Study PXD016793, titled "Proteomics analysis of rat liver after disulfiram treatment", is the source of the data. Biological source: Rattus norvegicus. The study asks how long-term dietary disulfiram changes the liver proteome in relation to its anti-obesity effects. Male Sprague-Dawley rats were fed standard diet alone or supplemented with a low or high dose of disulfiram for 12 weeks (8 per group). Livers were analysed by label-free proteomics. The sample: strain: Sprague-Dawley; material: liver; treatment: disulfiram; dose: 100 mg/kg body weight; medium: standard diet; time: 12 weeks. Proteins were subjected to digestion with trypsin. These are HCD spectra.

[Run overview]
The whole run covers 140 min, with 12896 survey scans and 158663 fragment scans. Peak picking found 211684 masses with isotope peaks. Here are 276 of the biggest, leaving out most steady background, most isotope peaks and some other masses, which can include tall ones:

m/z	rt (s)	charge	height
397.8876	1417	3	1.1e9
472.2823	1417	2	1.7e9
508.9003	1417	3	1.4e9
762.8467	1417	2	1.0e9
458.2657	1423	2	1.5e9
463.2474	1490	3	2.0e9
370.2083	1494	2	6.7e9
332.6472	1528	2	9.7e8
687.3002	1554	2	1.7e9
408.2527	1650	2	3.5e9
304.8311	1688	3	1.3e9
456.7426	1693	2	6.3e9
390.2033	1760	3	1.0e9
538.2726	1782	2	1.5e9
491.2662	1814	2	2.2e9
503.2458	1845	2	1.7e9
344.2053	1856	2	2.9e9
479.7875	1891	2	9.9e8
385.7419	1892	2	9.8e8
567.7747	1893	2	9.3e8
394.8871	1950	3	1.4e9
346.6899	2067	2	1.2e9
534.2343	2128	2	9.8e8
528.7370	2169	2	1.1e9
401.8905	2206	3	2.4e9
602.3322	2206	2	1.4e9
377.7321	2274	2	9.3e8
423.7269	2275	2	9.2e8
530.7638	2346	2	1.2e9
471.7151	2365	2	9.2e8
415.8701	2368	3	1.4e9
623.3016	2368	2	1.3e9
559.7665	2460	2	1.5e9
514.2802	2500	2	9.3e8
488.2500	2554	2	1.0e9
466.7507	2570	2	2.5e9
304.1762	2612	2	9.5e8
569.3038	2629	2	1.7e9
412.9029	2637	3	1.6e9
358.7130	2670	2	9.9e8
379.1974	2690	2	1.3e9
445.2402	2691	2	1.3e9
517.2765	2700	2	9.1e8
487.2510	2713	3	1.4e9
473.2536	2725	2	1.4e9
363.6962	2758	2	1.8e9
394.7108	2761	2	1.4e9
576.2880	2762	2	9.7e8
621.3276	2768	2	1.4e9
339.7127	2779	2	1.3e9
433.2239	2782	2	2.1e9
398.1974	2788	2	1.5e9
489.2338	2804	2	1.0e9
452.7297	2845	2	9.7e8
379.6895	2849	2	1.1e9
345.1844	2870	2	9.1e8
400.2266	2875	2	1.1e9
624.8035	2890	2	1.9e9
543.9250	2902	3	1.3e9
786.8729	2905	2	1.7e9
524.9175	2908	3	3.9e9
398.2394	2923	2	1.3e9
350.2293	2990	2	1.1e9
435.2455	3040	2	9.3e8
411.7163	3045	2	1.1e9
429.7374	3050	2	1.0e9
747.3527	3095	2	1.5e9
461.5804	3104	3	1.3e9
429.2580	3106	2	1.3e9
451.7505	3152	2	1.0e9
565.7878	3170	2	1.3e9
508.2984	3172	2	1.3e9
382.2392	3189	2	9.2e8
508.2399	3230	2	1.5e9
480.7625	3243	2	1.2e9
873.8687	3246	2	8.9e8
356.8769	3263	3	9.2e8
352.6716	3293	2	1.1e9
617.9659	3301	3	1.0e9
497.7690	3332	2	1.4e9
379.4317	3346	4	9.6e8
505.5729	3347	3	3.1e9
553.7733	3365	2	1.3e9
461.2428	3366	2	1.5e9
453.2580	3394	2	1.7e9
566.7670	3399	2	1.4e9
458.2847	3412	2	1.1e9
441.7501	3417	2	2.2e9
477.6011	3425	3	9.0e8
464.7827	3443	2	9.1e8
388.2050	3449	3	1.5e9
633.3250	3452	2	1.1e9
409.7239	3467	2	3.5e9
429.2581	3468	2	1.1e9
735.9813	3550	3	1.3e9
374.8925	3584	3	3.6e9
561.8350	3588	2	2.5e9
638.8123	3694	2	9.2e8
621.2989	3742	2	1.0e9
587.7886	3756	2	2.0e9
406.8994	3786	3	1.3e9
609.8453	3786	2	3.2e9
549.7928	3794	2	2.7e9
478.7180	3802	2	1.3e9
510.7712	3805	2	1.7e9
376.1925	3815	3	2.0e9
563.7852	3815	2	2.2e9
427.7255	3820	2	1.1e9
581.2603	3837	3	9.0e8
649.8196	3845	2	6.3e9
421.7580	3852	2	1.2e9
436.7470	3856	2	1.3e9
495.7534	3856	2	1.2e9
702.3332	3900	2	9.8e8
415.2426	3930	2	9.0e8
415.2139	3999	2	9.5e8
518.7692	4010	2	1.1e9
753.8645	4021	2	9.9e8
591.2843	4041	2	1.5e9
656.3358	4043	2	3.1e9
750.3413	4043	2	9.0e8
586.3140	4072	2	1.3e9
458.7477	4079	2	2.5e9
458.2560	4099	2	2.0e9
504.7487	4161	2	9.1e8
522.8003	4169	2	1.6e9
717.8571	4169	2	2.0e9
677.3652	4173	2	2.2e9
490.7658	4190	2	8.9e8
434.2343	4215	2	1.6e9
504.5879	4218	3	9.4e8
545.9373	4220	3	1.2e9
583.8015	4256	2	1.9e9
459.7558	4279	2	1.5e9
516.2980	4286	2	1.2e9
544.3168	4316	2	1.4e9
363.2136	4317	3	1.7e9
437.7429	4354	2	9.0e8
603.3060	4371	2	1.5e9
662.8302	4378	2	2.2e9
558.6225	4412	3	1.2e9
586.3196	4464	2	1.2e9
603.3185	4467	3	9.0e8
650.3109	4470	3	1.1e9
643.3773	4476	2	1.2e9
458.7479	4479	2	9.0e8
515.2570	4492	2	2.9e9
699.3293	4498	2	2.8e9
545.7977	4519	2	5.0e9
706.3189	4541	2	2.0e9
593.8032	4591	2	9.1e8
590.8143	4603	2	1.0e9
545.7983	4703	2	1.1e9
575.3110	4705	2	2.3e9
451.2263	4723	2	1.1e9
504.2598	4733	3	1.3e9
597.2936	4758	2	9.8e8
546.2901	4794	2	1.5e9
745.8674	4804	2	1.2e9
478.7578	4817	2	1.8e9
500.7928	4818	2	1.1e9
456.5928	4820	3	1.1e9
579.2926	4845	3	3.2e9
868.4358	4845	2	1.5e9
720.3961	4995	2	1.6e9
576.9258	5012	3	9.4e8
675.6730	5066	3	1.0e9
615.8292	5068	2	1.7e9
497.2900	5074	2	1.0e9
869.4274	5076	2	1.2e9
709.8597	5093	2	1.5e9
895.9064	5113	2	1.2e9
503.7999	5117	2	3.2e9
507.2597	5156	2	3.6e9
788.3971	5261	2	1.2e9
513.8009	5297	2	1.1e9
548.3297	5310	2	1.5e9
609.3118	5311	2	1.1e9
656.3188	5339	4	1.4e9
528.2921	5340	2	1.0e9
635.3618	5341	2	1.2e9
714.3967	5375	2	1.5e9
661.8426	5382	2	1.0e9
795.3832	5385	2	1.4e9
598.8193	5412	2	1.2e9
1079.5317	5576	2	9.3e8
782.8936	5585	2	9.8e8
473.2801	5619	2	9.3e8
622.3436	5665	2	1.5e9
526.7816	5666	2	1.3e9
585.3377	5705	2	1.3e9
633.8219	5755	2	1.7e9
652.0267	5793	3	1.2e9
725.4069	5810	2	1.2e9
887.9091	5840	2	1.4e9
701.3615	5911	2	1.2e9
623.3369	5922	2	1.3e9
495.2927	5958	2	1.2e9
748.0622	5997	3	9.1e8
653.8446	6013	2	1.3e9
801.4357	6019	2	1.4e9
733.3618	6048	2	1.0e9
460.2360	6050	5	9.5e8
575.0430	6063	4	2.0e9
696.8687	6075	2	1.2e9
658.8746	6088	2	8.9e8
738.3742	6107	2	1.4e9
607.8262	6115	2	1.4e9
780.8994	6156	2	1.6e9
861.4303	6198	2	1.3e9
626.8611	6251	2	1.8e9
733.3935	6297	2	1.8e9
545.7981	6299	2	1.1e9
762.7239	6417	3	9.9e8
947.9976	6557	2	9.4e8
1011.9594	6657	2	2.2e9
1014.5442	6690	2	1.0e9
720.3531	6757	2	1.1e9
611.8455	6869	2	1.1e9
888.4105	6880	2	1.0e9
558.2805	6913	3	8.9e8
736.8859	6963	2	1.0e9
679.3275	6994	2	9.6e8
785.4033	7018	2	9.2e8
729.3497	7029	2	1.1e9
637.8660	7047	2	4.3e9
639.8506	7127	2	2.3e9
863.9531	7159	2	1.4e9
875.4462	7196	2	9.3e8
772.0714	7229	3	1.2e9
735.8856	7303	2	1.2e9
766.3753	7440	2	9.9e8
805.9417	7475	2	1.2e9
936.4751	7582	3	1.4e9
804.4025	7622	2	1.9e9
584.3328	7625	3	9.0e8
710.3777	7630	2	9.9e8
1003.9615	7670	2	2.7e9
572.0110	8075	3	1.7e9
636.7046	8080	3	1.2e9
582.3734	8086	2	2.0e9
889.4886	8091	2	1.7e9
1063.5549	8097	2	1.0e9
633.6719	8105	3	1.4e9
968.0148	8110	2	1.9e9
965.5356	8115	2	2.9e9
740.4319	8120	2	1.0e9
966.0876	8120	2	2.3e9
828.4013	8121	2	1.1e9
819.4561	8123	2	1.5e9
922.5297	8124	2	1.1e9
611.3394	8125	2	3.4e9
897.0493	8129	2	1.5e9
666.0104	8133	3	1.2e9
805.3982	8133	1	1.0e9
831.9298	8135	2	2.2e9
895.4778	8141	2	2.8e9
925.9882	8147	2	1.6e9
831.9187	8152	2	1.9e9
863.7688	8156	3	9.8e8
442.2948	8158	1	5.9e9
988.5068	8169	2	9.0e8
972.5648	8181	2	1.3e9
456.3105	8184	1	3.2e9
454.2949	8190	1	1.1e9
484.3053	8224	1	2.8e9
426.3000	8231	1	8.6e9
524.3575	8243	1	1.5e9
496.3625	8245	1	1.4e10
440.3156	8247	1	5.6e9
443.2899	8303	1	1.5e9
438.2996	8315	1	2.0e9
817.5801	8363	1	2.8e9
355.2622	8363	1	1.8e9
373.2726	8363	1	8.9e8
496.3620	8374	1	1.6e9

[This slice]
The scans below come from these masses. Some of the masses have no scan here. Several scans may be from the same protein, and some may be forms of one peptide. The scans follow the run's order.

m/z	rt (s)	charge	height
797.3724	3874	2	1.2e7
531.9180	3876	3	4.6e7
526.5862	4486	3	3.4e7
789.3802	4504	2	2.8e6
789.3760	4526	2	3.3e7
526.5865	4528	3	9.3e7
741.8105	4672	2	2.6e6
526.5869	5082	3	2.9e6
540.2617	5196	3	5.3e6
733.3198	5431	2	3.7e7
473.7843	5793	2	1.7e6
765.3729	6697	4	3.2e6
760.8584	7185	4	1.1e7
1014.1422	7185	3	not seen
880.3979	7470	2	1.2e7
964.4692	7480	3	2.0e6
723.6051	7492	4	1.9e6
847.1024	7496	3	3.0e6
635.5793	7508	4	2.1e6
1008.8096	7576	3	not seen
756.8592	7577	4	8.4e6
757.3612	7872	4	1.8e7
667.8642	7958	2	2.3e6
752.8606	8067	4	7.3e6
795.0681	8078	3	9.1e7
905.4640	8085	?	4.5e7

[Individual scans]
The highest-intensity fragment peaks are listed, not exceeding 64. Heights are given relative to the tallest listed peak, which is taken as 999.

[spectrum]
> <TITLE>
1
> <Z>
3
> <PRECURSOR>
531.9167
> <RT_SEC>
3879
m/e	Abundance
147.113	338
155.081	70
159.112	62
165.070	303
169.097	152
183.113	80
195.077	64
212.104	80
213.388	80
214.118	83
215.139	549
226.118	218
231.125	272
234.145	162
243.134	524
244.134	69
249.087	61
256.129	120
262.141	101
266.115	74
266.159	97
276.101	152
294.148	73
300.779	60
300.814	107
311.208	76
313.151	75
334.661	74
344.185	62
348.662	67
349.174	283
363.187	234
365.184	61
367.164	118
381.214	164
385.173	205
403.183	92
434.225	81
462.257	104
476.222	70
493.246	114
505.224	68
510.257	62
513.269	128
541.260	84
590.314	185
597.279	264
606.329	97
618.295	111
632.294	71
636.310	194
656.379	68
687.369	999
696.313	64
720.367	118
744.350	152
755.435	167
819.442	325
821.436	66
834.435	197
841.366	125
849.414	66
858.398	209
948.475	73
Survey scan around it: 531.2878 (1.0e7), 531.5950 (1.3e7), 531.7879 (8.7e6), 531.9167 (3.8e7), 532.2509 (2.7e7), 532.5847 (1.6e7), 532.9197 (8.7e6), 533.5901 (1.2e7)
Identified fragments: 687.369 (y7), 147.113 (y1), 349.174 (y3), 226.118 (PGA internal), 834.435 (y8), 590.314 (y6), 276.101 (b2), 462.257 (y4), 262.141 (y2), 541.260 (PGAISD internal), 212.104 (b2-CH4SO), 244.134 (y2-H2O), 696.313 (b6-CH4SO), 344.185 (y7++)
First choice: M[+15.9949]QVM[+15.9949]THFPGAISDK
Match confidence: very strong, 99%
Source protein: D-beta-hydroxybutyrate dehydrogenase, mitochondrial (Bdh1, P29147)

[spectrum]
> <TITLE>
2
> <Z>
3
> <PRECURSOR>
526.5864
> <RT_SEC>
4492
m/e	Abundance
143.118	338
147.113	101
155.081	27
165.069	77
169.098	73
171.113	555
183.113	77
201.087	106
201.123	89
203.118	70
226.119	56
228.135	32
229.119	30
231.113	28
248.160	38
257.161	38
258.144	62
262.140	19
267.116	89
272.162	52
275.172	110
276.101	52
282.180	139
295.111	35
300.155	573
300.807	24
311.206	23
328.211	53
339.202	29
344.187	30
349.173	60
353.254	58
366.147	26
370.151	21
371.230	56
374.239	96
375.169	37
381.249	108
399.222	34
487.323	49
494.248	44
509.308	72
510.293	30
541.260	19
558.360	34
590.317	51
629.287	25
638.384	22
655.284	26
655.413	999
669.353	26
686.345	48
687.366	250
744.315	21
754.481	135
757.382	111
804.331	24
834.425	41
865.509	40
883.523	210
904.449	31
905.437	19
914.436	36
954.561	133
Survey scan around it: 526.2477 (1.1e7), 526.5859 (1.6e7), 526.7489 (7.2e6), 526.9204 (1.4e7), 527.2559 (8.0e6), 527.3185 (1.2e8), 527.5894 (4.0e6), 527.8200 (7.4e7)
Compared with scan 1, this peptide measures about 15.99 Da lighter. Recurring here: that scan's b2, y1, y2, y3, y6, y7 and y7++.
Identified fragments: 687.366 (y7), 147.113 (y1), 258.144 (y5-H2O++), 349.173 (y3), 276.101 (b2), 590.317 (y6), 375.169 (b3), 344.187 (y7++), 669.353 (y7-H2O), 744.315 (b6), 262.140 (y2)
First choice: M[+15.9949]QVMTHFPGAISDK
Match confidence: strong, 90%
Source protein: D-beta-hydroxybutyrate dehydrogenase, mitochondrial (Bdh1, P29147)

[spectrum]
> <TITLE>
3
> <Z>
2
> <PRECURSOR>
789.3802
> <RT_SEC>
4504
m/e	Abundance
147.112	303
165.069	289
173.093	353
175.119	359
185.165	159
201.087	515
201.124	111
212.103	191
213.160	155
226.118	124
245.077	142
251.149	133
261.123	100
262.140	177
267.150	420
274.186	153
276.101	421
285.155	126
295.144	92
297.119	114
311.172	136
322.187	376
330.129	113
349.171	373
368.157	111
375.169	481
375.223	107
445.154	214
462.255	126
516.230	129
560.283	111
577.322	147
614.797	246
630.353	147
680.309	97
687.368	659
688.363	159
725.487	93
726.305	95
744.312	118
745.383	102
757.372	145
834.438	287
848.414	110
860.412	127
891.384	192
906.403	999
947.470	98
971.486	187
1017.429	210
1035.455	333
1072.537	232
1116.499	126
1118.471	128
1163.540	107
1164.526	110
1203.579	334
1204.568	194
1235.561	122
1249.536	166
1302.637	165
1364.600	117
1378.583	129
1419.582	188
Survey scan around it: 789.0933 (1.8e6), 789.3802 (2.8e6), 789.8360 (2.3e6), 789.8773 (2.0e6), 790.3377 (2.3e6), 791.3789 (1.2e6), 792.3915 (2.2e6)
The same neutral mass as scan 2, at another charge and at about the same time. The peaks in common include scan 2's b2, b3, b6, y1, y2, y3 and y7.
Identified fragments: 687.368 (y7), 375.169 (b3), 276.101 (b2), 349.171 (y3), 1203.579 (y11), 147.112 (y1), 834.438 (y8), 1072.537 (y10), 891.384 (b7), 212.103 (b2-CH4SO), 971.486 (y9), 262.140 (y2), 1302.637 (y12), 757.372 (parent-CH4SO++), 311.172 (b3-CH4SO), 1116.499 (b10), 462.255 (y4), 226.118 (PGA internal), 744.312 (b6), 726.305 (b6-H2O)
First choice: M[+15.9949]QVMTHFPGAISDK
Match confidence: very strong, 99%
Source protein: D-beta-hydroxybutyrate dehydrogenase, mitochondrial (Bdh1, P29147)

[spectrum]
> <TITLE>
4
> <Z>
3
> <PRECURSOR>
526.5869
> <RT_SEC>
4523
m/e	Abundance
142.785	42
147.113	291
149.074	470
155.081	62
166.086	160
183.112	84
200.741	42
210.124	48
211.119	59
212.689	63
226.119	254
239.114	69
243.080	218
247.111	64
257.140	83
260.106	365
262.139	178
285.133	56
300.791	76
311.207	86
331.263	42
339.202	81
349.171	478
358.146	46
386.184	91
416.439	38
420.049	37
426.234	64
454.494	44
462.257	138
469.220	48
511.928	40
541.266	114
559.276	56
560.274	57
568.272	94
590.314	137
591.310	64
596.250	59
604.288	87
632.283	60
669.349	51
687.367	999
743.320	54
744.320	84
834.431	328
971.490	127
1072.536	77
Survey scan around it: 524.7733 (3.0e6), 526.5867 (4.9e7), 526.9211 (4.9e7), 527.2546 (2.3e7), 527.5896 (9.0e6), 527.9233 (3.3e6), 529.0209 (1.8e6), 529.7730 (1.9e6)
The same precursor as scan 2. A modification may sit on another residue here, which would move the fragments between the two sites. Recurring here: scan 2's b6, y1, y2, y3, y6 and y7.
Identified fragments: 687.367 (y7), 349.171 (y3), 260.106 (b2), 834.431 (y8), 147.113 (y1), 226.119 (PGA internal), 243.080 (b2-NH3), 262.139 (y2), 166.086 (y3-H2O++), 462.257 (y4), 590.314 (y6), 971.490 (y9), 386.184 (THF internal), 744.320 (b6), 257.140 (HF-CO internal), 339.202 (PGAI internal), 1072.536 (y10), 239.114 (TH internal), 247.111 (VM[+15.9949] internal), 426.234 (PGAIS internal), 155.081 (PG internal), 211.119 (TH-CO internal), 285.133 (HF internal)
First choice: MQVM[+15.9949]THFPGAISDK
Match confidence: very strong, 99%
Source protein: D-beta-hydroxybutyrate dehydrogenase, mitochondrial (Bdh1, P29147)

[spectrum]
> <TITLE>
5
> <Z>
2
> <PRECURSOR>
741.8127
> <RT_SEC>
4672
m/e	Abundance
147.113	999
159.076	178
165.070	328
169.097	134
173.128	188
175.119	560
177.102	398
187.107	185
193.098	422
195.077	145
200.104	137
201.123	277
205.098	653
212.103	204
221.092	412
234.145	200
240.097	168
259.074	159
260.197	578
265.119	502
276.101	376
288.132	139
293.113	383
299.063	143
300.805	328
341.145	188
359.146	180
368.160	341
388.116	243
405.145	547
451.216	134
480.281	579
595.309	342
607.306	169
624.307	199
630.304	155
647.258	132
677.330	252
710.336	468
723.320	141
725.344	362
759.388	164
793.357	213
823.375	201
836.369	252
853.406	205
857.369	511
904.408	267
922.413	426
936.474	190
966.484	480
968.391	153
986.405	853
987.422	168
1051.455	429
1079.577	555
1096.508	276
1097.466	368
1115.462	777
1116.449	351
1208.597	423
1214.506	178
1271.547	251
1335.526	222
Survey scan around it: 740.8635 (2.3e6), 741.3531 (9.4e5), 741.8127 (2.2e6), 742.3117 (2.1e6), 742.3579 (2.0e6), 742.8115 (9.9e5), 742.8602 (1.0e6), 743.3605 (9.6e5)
Identified fragments: 147.113 (y1), 986.405 (y8), 1115.462 (y9), 205.098 (b2), 480.281 (y4), 260.197 (y2), 857.369 (y7), 710.336 (y6), 1051.455 (y9-CH4SO), 922.413 (y8-CH4SO), 177.102 (a2), 595.309 (y5), 368.160 (b3), 1271.547 (y11-CH4SO), 1335.526 (y11), 968.391 (y8-H2O)
First choice: FGYEEM[+15.9949]DN[+0.9840]GYLK
Match confidence: very strong, 99%
Source protein: Peroxisomal acyl-coenzyme A oxidase 1 (Acox1, P07872)

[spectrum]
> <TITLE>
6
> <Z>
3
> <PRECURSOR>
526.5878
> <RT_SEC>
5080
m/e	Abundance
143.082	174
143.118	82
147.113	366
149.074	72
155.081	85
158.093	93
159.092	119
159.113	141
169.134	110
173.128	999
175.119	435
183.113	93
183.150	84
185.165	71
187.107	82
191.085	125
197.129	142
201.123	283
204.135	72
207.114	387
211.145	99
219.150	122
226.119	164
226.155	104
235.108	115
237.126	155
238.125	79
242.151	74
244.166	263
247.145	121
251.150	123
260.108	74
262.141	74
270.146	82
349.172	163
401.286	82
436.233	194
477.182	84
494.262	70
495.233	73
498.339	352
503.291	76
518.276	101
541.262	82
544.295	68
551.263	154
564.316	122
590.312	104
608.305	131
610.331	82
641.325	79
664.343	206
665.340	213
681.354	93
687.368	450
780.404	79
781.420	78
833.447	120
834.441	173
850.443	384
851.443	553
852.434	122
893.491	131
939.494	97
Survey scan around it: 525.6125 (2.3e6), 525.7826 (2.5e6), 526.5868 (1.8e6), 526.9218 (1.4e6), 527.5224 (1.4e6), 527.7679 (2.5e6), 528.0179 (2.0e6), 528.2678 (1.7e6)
The same precursor as scan 4, but 9 min later. Recurring here: that scan's b2, y1, y2, y3, y6, y7 and y8.
Identified fragments: 687.368 (y7), 147.113 (y1), 834.441 (y8), 349.172 (y3), 590.312 (y6), 262.141 (y2), 260.108 (b2)
First choice: MQVM[+15.9949]THFPGAISDK
Match confidence: strong, 85%
Source protein: D-beta-hydroxybutyrate dehydrogenase, mitochondrial (Bdh1, P29147)

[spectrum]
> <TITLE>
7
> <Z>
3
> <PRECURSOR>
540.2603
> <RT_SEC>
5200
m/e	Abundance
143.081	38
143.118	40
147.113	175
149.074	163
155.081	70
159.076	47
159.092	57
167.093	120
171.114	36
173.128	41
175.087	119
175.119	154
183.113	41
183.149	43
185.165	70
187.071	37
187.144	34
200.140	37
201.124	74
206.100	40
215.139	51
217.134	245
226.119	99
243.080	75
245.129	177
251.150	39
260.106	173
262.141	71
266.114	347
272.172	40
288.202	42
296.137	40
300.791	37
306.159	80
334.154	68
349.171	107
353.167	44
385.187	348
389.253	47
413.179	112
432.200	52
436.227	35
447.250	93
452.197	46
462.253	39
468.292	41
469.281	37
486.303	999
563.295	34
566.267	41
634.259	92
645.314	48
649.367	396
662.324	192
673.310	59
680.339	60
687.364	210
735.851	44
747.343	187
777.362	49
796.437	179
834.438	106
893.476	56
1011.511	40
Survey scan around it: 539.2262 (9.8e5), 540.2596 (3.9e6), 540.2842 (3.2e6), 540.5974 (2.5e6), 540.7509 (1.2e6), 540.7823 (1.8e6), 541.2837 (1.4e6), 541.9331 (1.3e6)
Compared with scan 1, this peptide measures about 25.03 Da heavier. The peaks in common include scan 1's y1, y2, y3, y4, y7 and y8.
Identified fragments: 687.364 (y7), 147.113 (y1), 260.106 (b2), 175.087 (y3++), 349.171 (y3), 834.438 (y8), 243.080 (b2-NH3), 262.141 (y2), 680.339 (y12++), 735.851 (y13-NH3++), 462.253 (y4)
First choice: MQVMTH[+57.0215]FPGAISDK
Match confidence: moderate, 70%
Source protein: D-beta-hydroxybutyrate dehydrogenase, mitochondrial (Bdh1, P29147), if the peptide is right

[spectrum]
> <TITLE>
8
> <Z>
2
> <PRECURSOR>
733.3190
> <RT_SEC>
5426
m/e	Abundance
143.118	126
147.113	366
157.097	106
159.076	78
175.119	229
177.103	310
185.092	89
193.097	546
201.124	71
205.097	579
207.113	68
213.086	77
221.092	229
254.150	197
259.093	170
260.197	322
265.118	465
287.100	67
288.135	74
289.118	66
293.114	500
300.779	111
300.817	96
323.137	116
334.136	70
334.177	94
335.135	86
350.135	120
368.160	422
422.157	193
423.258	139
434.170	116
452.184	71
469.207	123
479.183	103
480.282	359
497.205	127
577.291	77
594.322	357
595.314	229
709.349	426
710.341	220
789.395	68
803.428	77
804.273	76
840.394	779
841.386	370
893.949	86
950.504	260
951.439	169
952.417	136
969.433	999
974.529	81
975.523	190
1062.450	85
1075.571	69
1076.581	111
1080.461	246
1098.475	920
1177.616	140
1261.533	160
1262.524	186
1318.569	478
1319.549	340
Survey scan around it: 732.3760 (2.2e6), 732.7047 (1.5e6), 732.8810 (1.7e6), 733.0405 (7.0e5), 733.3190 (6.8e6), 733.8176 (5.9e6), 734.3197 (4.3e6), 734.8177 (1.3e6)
Relative to scan 5, this peptide measures about 16.99 Da lighter. Recurring here: scan 5's b2, b3, y1, y2 and y4. Shifted by that mass: scan 5's y7 to 840.394, y8 to 969.433, y9 to 1098.475.
Identified fragments: 969.433 (y8), 1098.475 (y9), 840.394 (y7), 205.097 (b2), 193.097 (GY-CO internal), 293.114 (YE internal), 1318.569 (y11), 265.118 (YE-CO internal), 709.349 (y6), 368.160 (b3), 147.113 (y1), 480.282 (y4), 594.322 (y5), 260.197 (y2), 177.103 (a2), 1080.461 (y9-H2O), 221.092 (GY internal), 422.157 (YEE internal), 259.093 (EE internal), 951.439 (y8-H2O), 1261.533 (y10), 423.258 (y3), 952.417 (y8-NH3), 497.205 (b4), 469.207 (a4), 350.135 (GYE internal), 334.177 (GYL internal), 335.135 (NGY internal), 577.291 (y5-NH3), 287.100 (DNG internal)
First choice: FGYEEMDNGYLK
Match confidence: very strong, 99%
Source protein: Peroxisomal acyl-coenzyme A oxidase 1 (Acox1, P07872)

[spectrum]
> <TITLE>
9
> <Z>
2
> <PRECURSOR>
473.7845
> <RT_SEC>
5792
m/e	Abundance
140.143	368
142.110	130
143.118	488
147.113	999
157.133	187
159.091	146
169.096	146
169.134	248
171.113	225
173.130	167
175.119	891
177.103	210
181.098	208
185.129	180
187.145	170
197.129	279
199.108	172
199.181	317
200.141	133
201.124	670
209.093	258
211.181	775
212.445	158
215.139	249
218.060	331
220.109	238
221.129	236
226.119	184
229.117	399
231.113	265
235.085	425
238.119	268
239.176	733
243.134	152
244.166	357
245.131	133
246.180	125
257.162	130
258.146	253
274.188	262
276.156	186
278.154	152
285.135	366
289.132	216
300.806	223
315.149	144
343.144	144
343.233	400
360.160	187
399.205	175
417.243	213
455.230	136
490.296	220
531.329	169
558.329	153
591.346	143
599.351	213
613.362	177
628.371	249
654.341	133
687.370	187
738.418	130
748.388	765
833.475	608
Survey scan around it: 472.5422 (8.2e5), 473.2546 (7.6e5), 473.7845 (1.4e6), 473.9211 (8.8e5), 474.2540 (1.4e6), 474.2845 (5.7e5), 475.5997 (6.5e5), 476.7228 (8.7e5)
Identified fragments: 147.113 (y1), 833.475 (y7), 199.181 (a2), 258.146 (y2-H2O), 417.243 (y7++), 276.156 (y2), 558.329 (b5)
First choice: LLM[+15.9949]ALLEK
Match confidence: strong, 95%
Source protein: Fanconi anemia group D2 protein homolog (Fancd2, Q6IV68)

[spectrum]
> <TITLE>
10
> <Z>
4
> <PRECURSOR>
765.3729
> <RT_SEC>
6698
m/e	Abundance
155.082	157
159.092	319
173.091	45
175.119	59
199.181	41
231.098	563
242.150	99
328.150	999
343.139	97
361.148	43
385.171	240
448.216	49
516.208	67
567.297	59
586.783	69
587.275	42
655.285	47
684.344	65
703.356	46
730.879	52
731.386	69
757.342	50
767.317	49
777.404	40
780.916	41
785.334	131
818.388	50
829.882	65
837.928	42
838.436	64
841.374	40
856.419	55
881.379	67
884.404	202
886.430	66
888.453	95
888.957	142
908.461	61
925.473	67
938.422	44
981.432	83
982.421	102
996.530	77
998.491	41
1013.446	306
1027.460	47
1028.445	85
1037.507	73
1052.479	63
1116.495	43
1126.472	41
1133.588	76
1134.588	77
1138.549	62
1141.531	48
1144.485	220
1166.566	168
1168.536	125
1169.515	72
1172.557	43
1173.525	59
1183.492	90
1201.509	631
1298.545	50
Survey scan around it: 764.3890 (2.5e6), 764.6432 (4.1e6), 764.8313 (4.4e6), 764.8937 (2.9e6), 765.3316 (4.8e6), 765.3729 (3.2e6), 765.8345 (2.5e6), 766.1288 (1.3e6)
Identified fragments: 159.092 (Imm-W), 785.334 (b6-NH3), 1037.507 (y9), 586.783 (b9++), 886.430 (y16++), 829.882 (y15++), 1138.549 (y10), 908.461 (y8), 175.119 (y1), 856.419 (y23+++), 1027.460 (b8-NH3), 703.356 (y6-NH3), 1172.557 (b9), 587.275 (b4), 998.491 (y18-NH3++), 777.404 (y7)
First choice: WM[+15.9949]RPSQELQIIGTYAQTEMGHGTHLR selected as M+2
Match confidence: weak, 50%
Also possible: WM[+15.9949]RPSQELQ[+0.9840]IIGTYAQTEMGHGTHLR selected as M+1 (very weak, 15%); W[+15.9949]MRPSQELQIIGTYAQTEMGHGTHLR selected as M+2 (very weak, 10%); WM[+15.9949]RPSQ[+0.9840]ELQIIGTYAQTEMGHGTHLR selected as M+1 (very weak, 5%)
Source protein: Peroxisomal acyl-coenzyme A oxidase 1 (Acox1, P07872)

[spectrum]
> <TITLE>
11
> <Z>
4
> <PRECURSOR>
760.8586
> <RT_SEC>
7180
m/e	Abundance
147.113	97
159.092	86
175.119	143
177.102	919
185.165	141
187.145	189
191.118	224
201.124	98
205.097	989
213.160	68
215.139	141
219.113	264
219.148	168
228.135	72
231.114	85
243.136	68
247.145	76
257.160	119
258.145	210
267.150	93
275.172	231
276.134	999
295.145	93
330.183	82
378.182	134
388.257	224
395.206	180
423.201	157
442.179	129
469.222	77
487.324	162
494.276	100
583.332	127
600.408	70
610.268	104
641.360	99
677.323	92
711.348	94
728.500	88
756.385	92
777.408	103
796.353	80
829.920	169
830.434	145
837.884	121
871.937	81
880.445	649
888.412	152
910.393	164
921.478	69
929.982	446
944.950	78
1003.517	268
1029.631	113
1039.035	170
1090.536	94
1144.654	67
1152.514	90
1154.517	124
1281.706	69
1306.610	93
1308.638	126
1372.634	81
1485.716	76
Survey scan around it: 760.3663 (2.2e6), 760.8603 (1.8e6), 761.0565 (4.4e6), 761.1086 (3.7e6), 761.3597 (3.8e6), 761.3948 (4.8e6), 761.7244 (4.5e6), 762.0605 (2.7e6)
Identified fragments: 910.393 (b7), 888.412 (y16++), 175.119 (y1), 378.182 (b3-CH4SO), 442.179 (b3), 583.332 (y5), 1154.517 (y10), 837.884 (y15++), 610.268 (b5), 777.408 (y7), 1090.536 (y10-CH4SO), 267.150 (a2), 295.145 (b2), 677.323 (y12++), 1152.514 (b9), 159.092 (Imm-W), 796.353 (b6), 944.950 (y17++)
First choice: FFM[+15.9949]PAWNLEITGTYAQTEM[+15.9949]GHGTHLR
Match confidence: very strong, 99%
Source protein: a variant or close relative of Peroxisomal acyl-coenzyme A oxidase 1 (Acox1, P07872)
Another precursor seems to contribute: GFAFVTFDDHDSVDKIVIQK/3 at m/z 761.06, with 147.113 (y1), 205.097 (b2), 275.172 (y2), 276.134 (b3), 388.257 (y3), 423.201 (b4), 487.324 (y4), 600.408 (y5), 728.500 (y6), 1029.631 (y9), 1144.654 (y10)

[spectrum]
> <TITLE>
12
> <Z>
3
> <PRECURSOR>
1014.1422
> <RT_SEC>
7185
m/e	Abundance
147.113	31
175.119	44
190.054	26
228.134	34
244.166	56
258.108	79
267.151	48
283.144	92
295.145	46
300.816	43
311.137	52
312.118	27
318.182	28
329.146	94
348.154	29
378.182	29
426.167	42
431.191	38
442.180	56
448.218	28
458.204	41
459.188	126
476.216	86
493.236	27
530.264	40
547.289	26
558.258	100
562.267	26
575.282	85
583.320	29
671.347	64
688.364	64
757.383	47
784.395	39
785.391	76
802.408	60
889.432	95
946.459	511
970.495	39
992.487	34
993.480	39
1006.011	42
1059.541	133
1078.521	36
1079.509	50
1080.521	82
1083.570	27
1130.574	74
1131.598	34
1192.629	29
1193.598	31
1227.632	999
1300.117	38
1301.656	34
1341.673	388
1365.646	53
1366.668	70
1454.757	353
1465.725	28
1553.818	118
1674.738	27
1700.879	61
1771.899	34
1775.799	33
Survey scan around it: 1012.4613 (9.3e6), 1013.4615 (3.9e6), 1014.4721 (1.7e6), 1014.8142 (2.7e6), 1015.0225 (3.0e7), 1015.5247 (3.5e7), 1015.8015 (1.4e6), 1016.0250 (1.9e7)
The same neutral mass as scan 11, in a different charge state and at about the same time. The peaks in common include scan 11's b2, b3, y1 and y5.
Identified fragments: 1366.668 (b11), 442.180 (b3), 267.151 (a2), 295.145 (b2), 175.119 (y1), 1300.117 (y23++), 1775.799 (y16), 378.182 (b3-CH4SO), 583.320 (y5), 1674.738 (y15)
First choice: FFM[+15.9949]PAWNLEITGTYAQTEM[+15.9949]GHGTHLR
Match confidence: weak, 60%
Source protein: a variant or close relative of Peroxisomal acyl-coenzyme A oxidase 1 (Acox1, P07872), if the peptide is right

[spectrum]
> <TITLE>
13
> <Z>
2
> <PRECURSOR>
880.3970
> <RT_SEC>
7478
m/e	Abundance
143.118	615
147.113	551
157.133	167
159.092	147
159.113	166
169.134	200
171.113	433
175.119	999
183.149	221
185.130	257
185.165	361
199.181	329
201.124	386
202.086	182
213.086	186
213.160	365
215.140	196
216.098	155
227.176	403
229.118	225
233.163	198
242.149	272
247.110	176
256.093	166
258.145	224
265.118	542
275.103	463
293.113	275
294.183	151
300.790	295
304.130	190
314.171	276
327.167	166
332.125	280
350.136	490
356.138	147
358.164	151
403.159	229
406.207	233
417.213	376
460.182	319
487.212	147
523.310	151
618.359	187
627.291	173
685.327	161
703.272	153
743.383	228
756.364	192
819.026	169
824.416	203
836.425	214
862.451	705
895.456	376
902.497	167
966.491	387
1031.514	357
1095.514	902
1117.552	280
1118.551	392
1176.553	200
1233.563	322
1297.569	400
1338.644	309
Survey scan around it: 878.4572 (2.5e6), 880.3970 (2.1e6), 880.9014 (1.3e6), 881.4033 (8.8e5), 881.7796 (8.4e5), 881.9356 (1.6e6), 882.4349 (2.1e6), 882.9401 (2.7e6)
Identified fragments: 1095.514 (y8), 147.113 (y1), 265.118 (a2), 350.136 (b3), 275.103 (b2-H2O), 1297.569 (y10), 1031.514 (y8-CH4SO), 332.125 (b3-H2O), 293.113 (b2), 258.145 (GIS internal), 627.291 (y4), 294.183 (y2), 159.092 (Imm-W)
First choice: EYGISDPEEIM[+15.9949]WFK
Match confidence: strong, 90%
Source protein: Peroxisomal acyl-coenzyme A oxidase 1 (Acox1, P07872)

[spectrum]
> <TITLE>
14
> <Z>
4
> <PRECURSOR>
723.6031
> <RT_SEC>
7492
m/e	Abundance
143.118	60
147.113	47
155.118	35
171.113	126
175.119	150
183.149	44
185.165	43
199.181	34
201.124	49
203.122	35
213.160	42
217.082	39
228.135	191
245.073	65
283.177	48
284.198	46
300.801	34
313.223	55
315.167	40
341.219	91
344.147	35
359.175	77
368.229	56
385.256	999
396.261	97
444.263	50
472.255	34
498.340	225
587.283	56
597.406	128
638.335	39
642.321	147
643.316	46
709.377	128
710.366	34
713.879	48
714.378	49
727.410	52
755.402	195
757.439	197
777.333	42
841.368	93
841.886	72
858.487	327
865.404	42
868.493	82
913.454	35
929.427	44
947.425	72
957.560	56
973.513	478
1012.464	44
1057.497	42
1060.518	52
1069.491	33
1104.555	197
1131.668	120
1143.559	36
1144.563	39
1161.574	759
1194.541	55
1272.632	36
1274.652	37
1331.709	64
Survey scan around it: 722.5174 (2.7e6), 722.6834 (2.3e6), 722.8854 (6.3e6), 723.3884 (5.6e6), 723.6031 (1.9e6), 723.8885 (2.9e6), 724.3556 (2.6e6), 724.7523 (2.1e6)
Identified fragments: 755.402 (b6), 175.119 (y1), 642.321 (b5), 868.493 (b7), 1194.541 (y9), 727.410 (a6), 1012.464 (y16++), 1057.497 (y8)
First choice: REIENLILNDPDFQHEDYNFLTR
Match confidence: strong, 90%
Source protein: Peroxisomal acyl-coenzyme A oxidase 1 (Acox1, P07872)
Another precursor seems to contribute: LGIGMDTC[+57.0215]VIPLR/2 at m/z 722.89, with 171.113 (b2), 284.198 (b3), 341.219 (b4), 385.256 (y3), 498.340 (y4), 587.283 (b6), 597.406 (y5), 757.439 (y6), 858.487 (y7), 973.513 (y8), 1060.518 (b10), 1104.555 (y9), 1161.574 (y10)

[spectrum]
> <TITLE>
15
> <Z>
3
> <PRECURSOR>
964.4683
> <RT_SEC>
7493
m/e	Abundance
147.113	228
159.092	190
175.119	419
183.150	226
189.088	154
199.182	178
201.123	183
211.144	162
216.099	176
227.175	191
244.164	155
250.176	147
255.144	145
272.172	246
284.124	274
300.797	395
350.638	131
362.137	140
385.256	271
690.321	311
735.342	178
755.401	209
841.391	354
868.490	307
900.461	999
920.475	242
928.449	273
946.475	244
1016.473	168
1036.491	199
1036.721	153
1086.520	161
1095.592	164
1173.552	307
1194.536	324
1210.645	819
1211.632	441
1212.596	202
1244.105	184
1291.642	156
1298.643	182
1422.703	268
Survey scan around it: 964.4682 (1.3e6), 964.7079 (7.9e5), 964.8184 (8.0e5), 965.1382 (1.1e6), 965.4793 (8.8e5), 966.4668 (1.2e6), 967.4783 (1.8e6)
Same neutral mass as scan 14, at another charge and at about the same time. Shared peaks include that scan's b6, b7, y1 and y9.
Identified fragments: 1210.645 (b10), 175.119 (y1), 841.391 (y13++), 1194.536 (y9), 868.490 (b7), 1173.552 (y19-H2O++), 928.449 (y7), 1422.703 (b12), 755.401 (b6), 735.342 (y11++)
First choice: REIENLILNDPDFQHEDYNFLTR
Match confidence: strong, 90%
Source protein: Peroxisomal acyl-coenzyme A oxidase 1 (Acox1, P07872)

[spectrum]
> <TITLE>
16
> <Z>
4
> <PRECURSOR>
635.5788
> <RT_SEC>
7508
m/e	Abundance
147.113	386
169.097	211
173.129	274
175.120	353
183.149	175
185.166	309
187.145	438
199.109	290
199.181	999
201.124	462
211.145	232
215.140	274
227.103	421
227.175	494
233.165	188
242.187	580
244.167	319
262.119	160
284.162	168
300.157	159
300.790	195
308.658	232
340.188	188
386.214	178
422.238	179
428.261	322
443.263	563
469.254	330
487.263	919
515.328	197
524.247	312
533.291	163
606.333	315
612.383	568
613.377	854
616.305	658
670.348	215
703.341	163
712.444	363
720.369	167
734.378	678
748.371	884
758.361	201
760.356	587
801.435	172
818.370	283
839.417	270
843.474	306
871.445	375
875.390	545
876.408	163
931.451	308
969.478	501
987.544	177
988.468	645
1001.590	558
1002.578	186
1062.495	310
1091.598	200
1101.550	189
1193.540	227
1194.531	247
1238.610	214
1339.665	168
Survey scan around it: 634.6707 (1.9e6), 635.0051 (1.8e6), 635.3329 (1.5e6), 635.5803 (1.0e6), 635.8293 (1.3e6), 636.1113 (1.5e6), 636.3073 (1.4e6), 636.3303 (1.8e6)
Identified fragments: 487.263 (b5), 748.371 (b7), 616.305 (y5), 988.468 (y9), 760.356 (y7), 875.390 (y8), 175.120 (y1), 469.254 (b5-H2O), 839.417 (y15-NH3++), 308.658 (y5++), 1238.610 (y11), 1101.550 (y10), 340.188 (PEL internal), 386.214 (b4), 1339.665 (y12), 703.341 (y6)
First choice: RASATFNPELITHILDGSPENTR
Match confidence: very strong, 99%
Source protein: Peroxisomal acyl-coenzyme A oxidase 1 (Acox1, P07872)

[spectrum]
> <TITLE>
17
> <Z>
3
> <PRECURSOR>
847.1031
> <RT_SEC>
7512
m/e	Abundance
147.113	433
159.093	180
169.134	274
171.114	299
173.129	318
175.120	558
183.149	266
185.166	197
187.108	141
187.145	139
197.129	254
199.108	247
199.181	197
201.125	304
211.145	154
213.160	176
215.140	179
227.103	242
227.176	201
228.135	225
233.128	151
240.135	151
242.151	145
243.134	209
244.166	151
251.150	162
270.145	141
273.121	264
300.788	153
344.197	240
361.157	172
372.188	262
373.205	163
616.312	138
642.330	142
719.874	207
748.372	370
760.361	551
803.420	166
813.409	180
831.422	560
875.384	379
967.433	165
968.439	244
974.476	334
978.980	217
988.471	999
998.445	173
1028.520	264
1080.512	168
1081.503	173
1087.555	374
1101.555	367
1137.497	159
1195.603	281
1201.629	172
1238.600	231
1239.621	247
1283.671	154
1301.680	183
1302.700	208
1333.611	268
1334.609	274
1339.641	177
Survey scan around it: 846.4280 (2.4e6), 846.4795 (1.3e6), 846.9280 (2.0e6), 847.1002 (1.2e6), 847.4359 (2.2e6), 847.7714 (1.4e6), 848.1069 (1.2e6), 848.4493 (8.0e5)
The same neutral mass as scan 16, in a different charge state and at about the same time. Shared peaks include that scan's y1, y5, y7, y8, y9, y10, y11 and y12.
Identified fragments: 988.471 (y9), 175.120 (y1), 760.361 (y7), 875.384 (y8), 1087.555 (b10), 748.372 (b7), 1101.555 (y10), 974.476 (b9), 1238.600 (y11), 719.874 (b13++), 1301.680 (b12), 1339.641 (y12), 1283.671 (b12-H2O), 642.330 (b12-H2O++), 616.312 (y5)
First choice: RASATFNPELITHILDGSPENTR
Match confidence: very strong, 99%
Source protein: Peroxisomal acyl-coenzyme A oxidase 1 (Acox1, P07872)

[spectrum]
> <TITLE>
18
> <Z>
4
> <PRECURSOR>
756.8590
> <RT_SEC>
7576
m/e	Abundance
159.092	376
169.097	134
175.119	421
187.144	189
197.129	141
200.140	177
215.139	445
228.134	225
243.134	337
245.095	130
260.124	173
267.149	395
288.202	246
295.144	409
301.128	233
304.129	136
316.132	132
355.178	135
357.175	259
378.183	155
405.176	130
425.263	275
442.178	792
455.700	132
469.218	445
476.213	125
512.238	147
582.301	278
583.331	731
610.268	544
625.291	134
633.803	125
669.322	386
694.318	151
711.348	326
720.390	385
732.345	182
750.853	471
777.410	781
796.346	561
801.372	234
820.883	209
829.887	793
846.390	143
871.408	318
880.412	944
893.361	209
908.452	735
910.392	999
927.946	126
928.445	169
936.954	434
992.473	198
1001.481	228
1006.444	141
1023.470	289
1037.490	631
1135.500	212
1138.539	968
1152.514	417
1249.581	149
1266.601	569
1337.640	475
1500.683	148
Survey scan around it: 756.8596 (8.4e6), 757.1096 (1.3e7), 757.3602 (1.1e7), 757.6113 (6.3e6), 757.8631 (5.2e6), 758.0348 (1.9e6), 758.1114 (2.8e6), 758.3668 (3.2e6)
Relative to scan 11, the neutral mass is about 16.00 Da lighter. The peaks in common include that scan's b3, b5, b6, b7, b9, y1, y5 and y7. Shifted by that mass, divided by the ion's charge: scan 11's y10 to 1138.539, y12++ to 669.322, y15++ to 829.887, y16++ to 880.412, y17++ to 936.954.
Identified fragments: 910.392 (b7), 1138.539 (y10), 880.412 (y16++), 829.887 (y15++), 442.178 (b3), 777.410 (y7), 908.452 (y8), 583.331 (y5), 1037.490 (y9), 1266.601 (y11), 796.346 (b6), 610.268 (b5), 1337.640 (y12), 750.853 (y13++), 215.139 (IT internal), 469.218 (PAWN internal), 936.954 (y17++), 175.119 (y1), 1152.514 (b9), 295.144 (b2), 267.149 (a2), 669.322 (y12++), 720.390 (y6), 159.092 (Imm-W), 243.134 (LE internal), 711.348 (PAWNLE internal), 871.408 (y16-H2O++), 1023.470 (b8), 582.301 (PAWNL internal), 425.263 (y3), 357.175 (NLE internal), 288.202 (y2), 801.372 (y14++), 301.128 (WN internal), 1001.481 (y18++), 228.134 (NL internal), 1135.500 (b9-NH3), 820.883 (y15-H2O++), 893.361 (b7-NH3), 992.473 (y18-H2O++), 187.144 (IT-CO internal), 732.345 (b6-CH4SO), 200.140 (NL-CO internal), 260.124 (TGT internal), 928.445 (y17-NH3++), 378.183 (b3-CH4SO), 1249.581 (y11-NH3), 846.390 (b7-CH4SO), 197.129 (IT-H2O internal), 1006.444 (b8-NH3), 355.178 (PAW internal), 169.097 (PA internal), 625.291 (y11-NH3++), 316.132 (M[+15.9949]PA internal), 245.095 (M[+15.9949]P internal), 927.946 (y17-H2O++), 633.803 (y11++)
First choice: FFM[+15.9949]PAWNLEITGTYAQTEMGHGTHLR
Match confidence: very strong, 99%
Source protein: a variant or close relative of Peroxisomal acyl-coenzyme A oxidase 1 (Acox1, P07872)

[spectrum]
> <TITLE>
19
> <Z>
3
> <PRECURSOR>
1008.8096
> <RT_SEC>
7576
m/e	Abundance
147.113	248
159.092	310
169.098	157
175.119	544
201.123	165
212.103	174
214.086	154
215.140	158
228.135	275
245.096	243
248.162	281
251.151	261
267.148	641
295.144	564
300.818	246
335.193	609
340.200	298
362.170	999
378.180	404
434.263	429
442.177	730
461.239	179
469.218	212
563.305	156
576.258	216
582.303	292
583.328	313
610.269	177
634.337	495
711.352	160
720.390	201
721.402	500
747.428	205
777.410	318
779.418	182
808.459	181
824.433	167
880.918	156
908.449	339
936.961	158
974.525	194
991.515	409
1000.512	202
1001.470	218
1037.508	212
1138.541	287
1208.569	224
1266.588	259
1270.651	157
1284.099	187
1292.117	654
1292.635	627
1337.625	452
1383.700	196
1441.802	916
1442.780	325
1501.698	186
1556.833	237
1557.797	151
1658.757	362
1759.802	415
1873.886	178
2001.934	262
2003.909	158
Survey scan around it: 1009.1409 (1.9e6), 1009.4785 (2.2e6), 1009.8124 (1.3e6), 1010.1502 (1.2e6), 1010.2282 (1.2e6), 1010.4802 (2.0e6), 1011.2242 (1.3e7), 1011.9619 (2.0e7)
The same neutral mass as scan 18, in a different charge state and at about the same time. The peaks in common include scan 18's y7, y8, y9, y10, y11, y12, y17++ and y18++.
Identified fragments: 442.177 (b3), 1292.117 (y23++), 267.148 (a2), 295.144 (b2), 175.119 (y1), 1337.625 (y12), 1759.802 (y16), 378.180 (b3-CH4SO), 1658.757 (y15), 908.449 (y8), 777.410 (y7), 583.328 (y5), 159.092 (Imm-W), 582.303 (PAWNL internal), 1138.541 (y10), 2001.934 (y18), 1266.588 (y11), 1001.470 (y18++), 469.218 (PAWN internal), 1037.508 (y9), 720.390 (y6), 610.269 (b5), 936.961 (y17++)
First choice: FFM[+15.9949]PAWNLEITGTYAQTEMGHGTHLR
Match confidence: very strong, 99%
Source protein: a variant or close relative of Peroxisomal acyl-coenzyme A oxidase 1 (Acox1, P07872)

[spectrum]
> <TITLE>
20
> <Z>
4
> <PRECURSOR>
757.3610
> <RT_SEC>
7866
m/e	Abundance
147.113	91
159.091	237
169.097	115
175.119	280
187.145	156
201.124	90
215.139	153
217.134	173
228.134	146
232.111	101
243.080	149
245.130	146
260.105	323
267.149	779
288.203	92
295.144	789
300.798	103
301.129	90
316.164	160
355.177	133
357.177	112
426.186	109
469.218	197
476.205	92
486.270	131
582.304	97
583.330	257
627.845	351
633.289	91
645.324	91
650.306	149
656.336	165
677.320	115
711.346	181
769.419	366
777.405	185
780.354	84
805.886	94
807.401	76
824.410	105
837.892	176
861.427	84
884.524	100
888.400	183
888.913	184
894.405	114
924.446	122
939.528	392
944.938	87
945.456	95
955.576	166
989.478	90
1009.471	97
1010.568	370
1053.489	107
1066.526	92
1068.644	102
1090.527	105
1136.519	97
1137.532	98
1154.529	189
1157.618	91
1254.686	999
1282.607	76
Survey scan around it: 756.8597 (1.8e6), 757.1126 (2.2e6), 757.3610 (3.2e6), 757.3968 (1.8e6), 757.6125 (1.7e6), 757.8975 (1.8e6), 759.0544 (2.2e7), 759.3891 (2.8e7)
Identified fragments: 295.144 (b2), 267.149 (a2), 175.119 (y1), 583.330 (y5), 159.091 (Imm-W), 469.218 (PAWN internal), 1154.529 (y10), 777.405 (y7), 888.400 (y16++), 711.346 (PAWNLE internal), 837.892 (y15++), 355.177 (PAW internal), 924.446 (y8), 677.320 (y12++), 894.405 (b7), 357.177 (NLE internal), 426.186 (b3), 1053.489 (y9), 1137.532 (b9 isotope), 1009.471 (y18++), 582.304 (PAWNL internal), 1136.519 (b9), 805.886 (y15-CH4SO++), 288.203 (y2), 633.289 (y11-NH3++), 645.324 (y12-CH4SO++), 989.478 (b8-H2O), 944.938 (y17++), 780.354 (b6), 1282.607 (y11)
First choice: FFMPAWNLEITGTYAQTEM[+15.9949]GHGTHLR selected as M+2
Match confidence: very strong, 98%
Source protein: a variant or close relative of Peroxisomal acyl-coenzyme A oxidase 1 (Acox1, P07872)

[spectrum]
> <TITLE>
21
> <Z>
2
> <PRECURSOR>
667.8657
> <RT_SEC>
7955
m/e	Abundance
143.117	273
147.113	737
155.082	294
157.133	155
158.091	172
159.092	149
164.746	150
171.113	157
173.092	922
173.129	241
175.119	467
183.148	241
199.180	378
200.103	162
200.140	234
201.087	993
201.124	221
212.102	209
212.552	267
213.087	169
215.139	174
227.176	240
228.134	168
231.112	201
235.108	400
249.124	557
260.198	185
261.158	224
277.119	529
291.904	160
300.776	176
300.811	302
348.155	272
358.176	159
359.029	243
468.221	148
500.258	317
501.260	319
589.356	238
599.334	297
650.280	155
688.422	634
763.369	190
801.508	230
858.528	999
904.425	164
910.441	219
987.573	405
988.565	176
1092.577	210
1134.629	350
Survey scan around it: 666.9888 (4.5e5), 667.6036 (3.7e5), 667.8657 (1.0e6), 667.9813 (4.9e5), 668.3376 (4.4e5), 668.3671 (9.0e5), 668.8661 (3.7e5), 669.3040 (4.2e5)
Identified fragments: 201.087 (b2), 173.092 (a2), 175.119 (y1), 987.573 (y8), 348.155 (b3), 158.091 (y1-NH3), 159.092 (Imm-W)
First choice: EAFWLGTLKNR
Match confidence: very strong, 98%
Source protein: Fanconi anemia group D2 protein homolog (Fancd2, Q6IV68)

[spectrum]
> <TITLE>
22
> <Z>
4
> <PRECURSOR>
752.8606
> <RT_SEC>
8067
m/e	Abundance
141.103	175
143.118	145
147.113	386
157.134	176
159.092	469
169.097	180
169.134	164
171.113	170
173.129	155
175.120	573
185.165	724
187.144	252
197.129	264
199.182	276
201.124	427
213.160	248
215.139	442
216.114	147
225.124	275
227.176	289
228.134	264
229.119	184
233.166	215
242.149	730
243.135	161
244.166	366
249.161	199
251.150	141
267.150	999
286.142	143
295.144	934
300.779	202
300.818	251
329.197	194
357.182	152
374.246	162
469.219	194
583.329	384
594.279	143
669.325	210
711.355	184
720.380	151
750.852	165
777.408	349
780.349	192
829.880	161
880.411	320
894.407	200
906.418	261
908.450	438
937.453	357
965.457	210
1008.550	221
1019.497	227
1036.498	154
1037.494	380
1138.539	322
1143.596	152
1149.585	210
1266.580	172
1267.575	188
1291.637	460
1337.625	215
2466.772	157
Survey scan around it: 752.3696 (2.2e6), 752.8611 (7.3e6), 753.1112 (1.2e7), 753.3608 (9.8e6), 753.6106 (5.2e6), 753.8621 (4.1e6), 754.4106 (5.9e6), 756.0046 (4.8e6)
Compared with scan 18, this peptide measures about 15.99 Da lighter. The peaks in common include scan 18's y9, y10, y11, y12, y12++, y13++, y15++ and y16++. Shifted by that mass: that scan's b5 to 594.279, b6 to 780.349, b7 to 894.407.
Identified fragments: 267.150 (a2), 295.144 (b2), 175.120 (y1), 159.092 (Imm-W), 908.450 (y8), 583.329 (y5), 1037.494 (y9), 777.408 (y7), 1138.539 (y10), 880.411 (y16++), 1019.497 (y9-H2O), 1337.625 (y12), 669.325 (y12++), 894.407 (b7), 469.219 (PAWN internal), 780.349 (b6), 1267.575 (y11 isotope), 1266.580 (y11), 750.852 (y13++), 829.880 (y15++), 720.380 (y6), 594.279 (b5)
First choice: FFMPAWNLEITGTYAQTEMGHGTHLR
Match confidence: very strong, 99%
Source protein: a variant or close relative of Peroxisomal acyl-coenzyme A oxidase 1 (Acox1, P07872)

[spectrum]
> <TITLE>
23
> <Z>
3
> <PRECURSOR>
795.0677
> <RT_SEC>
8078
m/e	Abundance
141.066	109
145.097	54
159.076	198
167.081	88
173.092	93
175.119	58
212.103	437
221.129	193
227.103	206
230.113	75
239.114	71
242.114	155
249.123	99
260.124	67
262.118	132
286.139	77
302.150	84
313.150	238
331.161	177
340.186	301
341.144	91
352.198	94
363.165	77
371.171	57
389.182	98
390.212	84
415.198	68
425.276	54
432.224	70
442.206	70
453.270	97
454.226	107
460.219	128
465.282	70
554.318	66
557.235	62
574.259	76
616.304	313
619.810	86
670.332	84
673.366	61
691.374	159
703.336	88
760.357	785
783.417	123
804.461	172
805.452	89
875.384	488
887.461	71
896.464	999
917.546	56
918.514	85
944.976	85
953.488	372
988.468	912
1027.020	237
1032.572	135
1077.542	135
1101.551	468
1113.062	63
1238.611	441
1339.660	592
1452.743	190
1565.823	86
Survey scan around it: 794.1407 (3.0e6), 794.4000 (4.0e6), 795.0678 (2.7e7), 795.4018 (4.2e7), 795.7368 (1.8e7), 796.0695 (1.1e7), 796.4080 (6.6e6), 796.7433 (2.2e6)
Against scan 16, this peptide measures about 156.10 Da lighter. Recurring here: scan 16's y5, y6, y7, y8, y9, y10, y11 and y12. Moved by the same mass: scan 16's b4 to 230.113 (b3 here), b5 to 331.161 (b4 here).
Identified fragments: 896.464 (y16++), 988.468 (y9), 760.357 (y7), 1339.660 (y12), 875.384 (y8), 1101.551 (y10), 1238.611 (y11), 212.103 (b3-H2O), 953.488 (y17++), 616.304 (y5), 340.186 (PEL internal), 313.150 (b4-H2O), 1027.020 (y18++), 227.103 (PE internal), 159.076 (b2), 221.129 (TF-CO internal), 1452.743 (y13), 331.161 (b4), 691.374 (PELITH internal), 242.114 (GSP internal), 1077.542 (y19++), 262.118 (FN internal), 460.219 (b5-H2O), 783.417 (y14++), 141.066 (b2-H2O), 454.226 (NPEL internal), 249.123 (TF internal), 453.270 (PELI internal), 352.198 (ITH internal), 173.092 (AT internal), 341.144 (NPE internal), 703.336 (y6), 1565.823 (y14), 619.810 (y11++), 944.976 (y17-NH3++), 670.332 (y12++), 390.212 (y3), 363.165 (TFN internal), 286.139 (LDG internal), 574.259 (b6-H2O), 230.113 (b3), 887.461 (y16-H2O++), 239.114 (TH internal), 465.282 (LITH internal), 260.124 (SAT internal), 554.318 (PELIT internal), 1113.062 (y20++), 175.119 (y1), 145.097 (AT-CO internal)
First choice: ASATFNPELITHILDGSPENTR
Match confidence: very strong, 99%
Source protein: Peroxisomal acyl-coenzyme A oxidase 1 (Acox1, P07872)

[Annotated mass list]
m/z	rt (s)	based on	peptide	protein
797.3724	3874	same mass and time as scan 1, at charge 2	M[+15.9949]QVM[+15.9949]THFPGAISDK	Bdh1
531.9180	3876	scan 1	M[+15.9949]QVM[+15.9949]THFPGAISDK	Bdh1
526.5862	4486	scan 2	M[+15.9949]QVMTHFPGAISDK	Bdh1
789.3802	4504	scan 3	M[+15.9949]QVMTHFPGAISDK	Bdh1
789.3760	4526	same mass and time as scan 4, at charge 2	MQVM[+15.9949]THFPGAISDK	Bdh1
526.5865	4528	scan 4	MQVM[+15.9949]THFPGAISDK	Bdh1
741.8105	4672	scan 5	FGYEEM[+15.9949]DN[+0.9840]GYLK	Acox1
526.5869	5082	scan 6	MQVM[+15.9949]THFPGAISDK	Bdh1
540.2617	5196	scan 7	MQVMTH[+57.0215]FPGAISDK (uncertain)	Bdh1, if the peptide is right
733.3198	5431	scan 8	FGYEEMDNGYLK	Acox1
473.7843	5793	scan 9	LLM[+15.9949]ALLEK	Fancd2
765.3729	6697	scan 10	WM[+15.9949]RPSQELQIIGTYAQTEMGHGTHLR selected as M+2 (modification uncertain)	Acox1
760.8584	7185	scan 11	FFM[+15.9949]PAWNLEITGTYAQTEM[+15.9949]GHGTHLR	a variant or close relative of Acox1
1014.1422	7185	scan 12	FFM[+15.9949]PAWNLEITGTYAQTEM[+15.9949]GHGTHLR (uncertain)	a variant or close relative of Acox1, if the peptide is right
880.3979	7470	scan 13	EYGISDPEEIM[+15.9949]WFK	Acox1
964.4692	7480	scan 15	REIENLILNDPDFQHEDYNFLTR	Acox1
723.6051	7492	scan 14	REIENLILNDPDFQHEDYNFLTR	Acox1
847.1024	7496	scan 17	RASATFNPELITHILDGSPENTR	Acox1
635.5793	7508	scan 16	RASATFNPELITHILDGSPENTR	Acox1
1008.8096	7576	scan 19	FFM[+15.9949]PAWNLEITGTYAQTEMGHGTHLR	a variant or close relative of Acox1
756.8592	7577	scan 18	FFM[+15.9949]PAWNLEITGTYAQTEMGHGTHLR	a variant or close relative of Acox1
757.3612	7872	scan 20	FFMPAWNLEITGTYAQTEM[+15.9949]GHGTHLR selected as M+2	a variant or close relative of Acox1
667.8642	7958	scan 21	EAFWLGTLKNR	Fancd2
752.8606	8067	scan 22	FFMPAWNLEITGTYAQTEMGHGTHLR	a variant or close relative of Acox1
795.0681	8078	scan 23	ASATFNPELITHILDGSPENTR	Acox1
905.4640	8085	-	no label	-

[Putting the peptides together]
- Scans 5, 8, 10, 11, 13, 14, 15, 16, 17, 18, 19, 20, 22 and 23: 7 peptides of Peroxisomal acyl-coenzyme A oxidase 1 (Acox1, P07872) or of its close relatives. Scan 12 may belong here too.
- Scans 9 and 21: 2 peptides of Fanconi anemia group D2 protein homolog (Fancd2, Q6IV68). These scans cover residues 1137-1144 and 1382-1392 of its 1451 residues.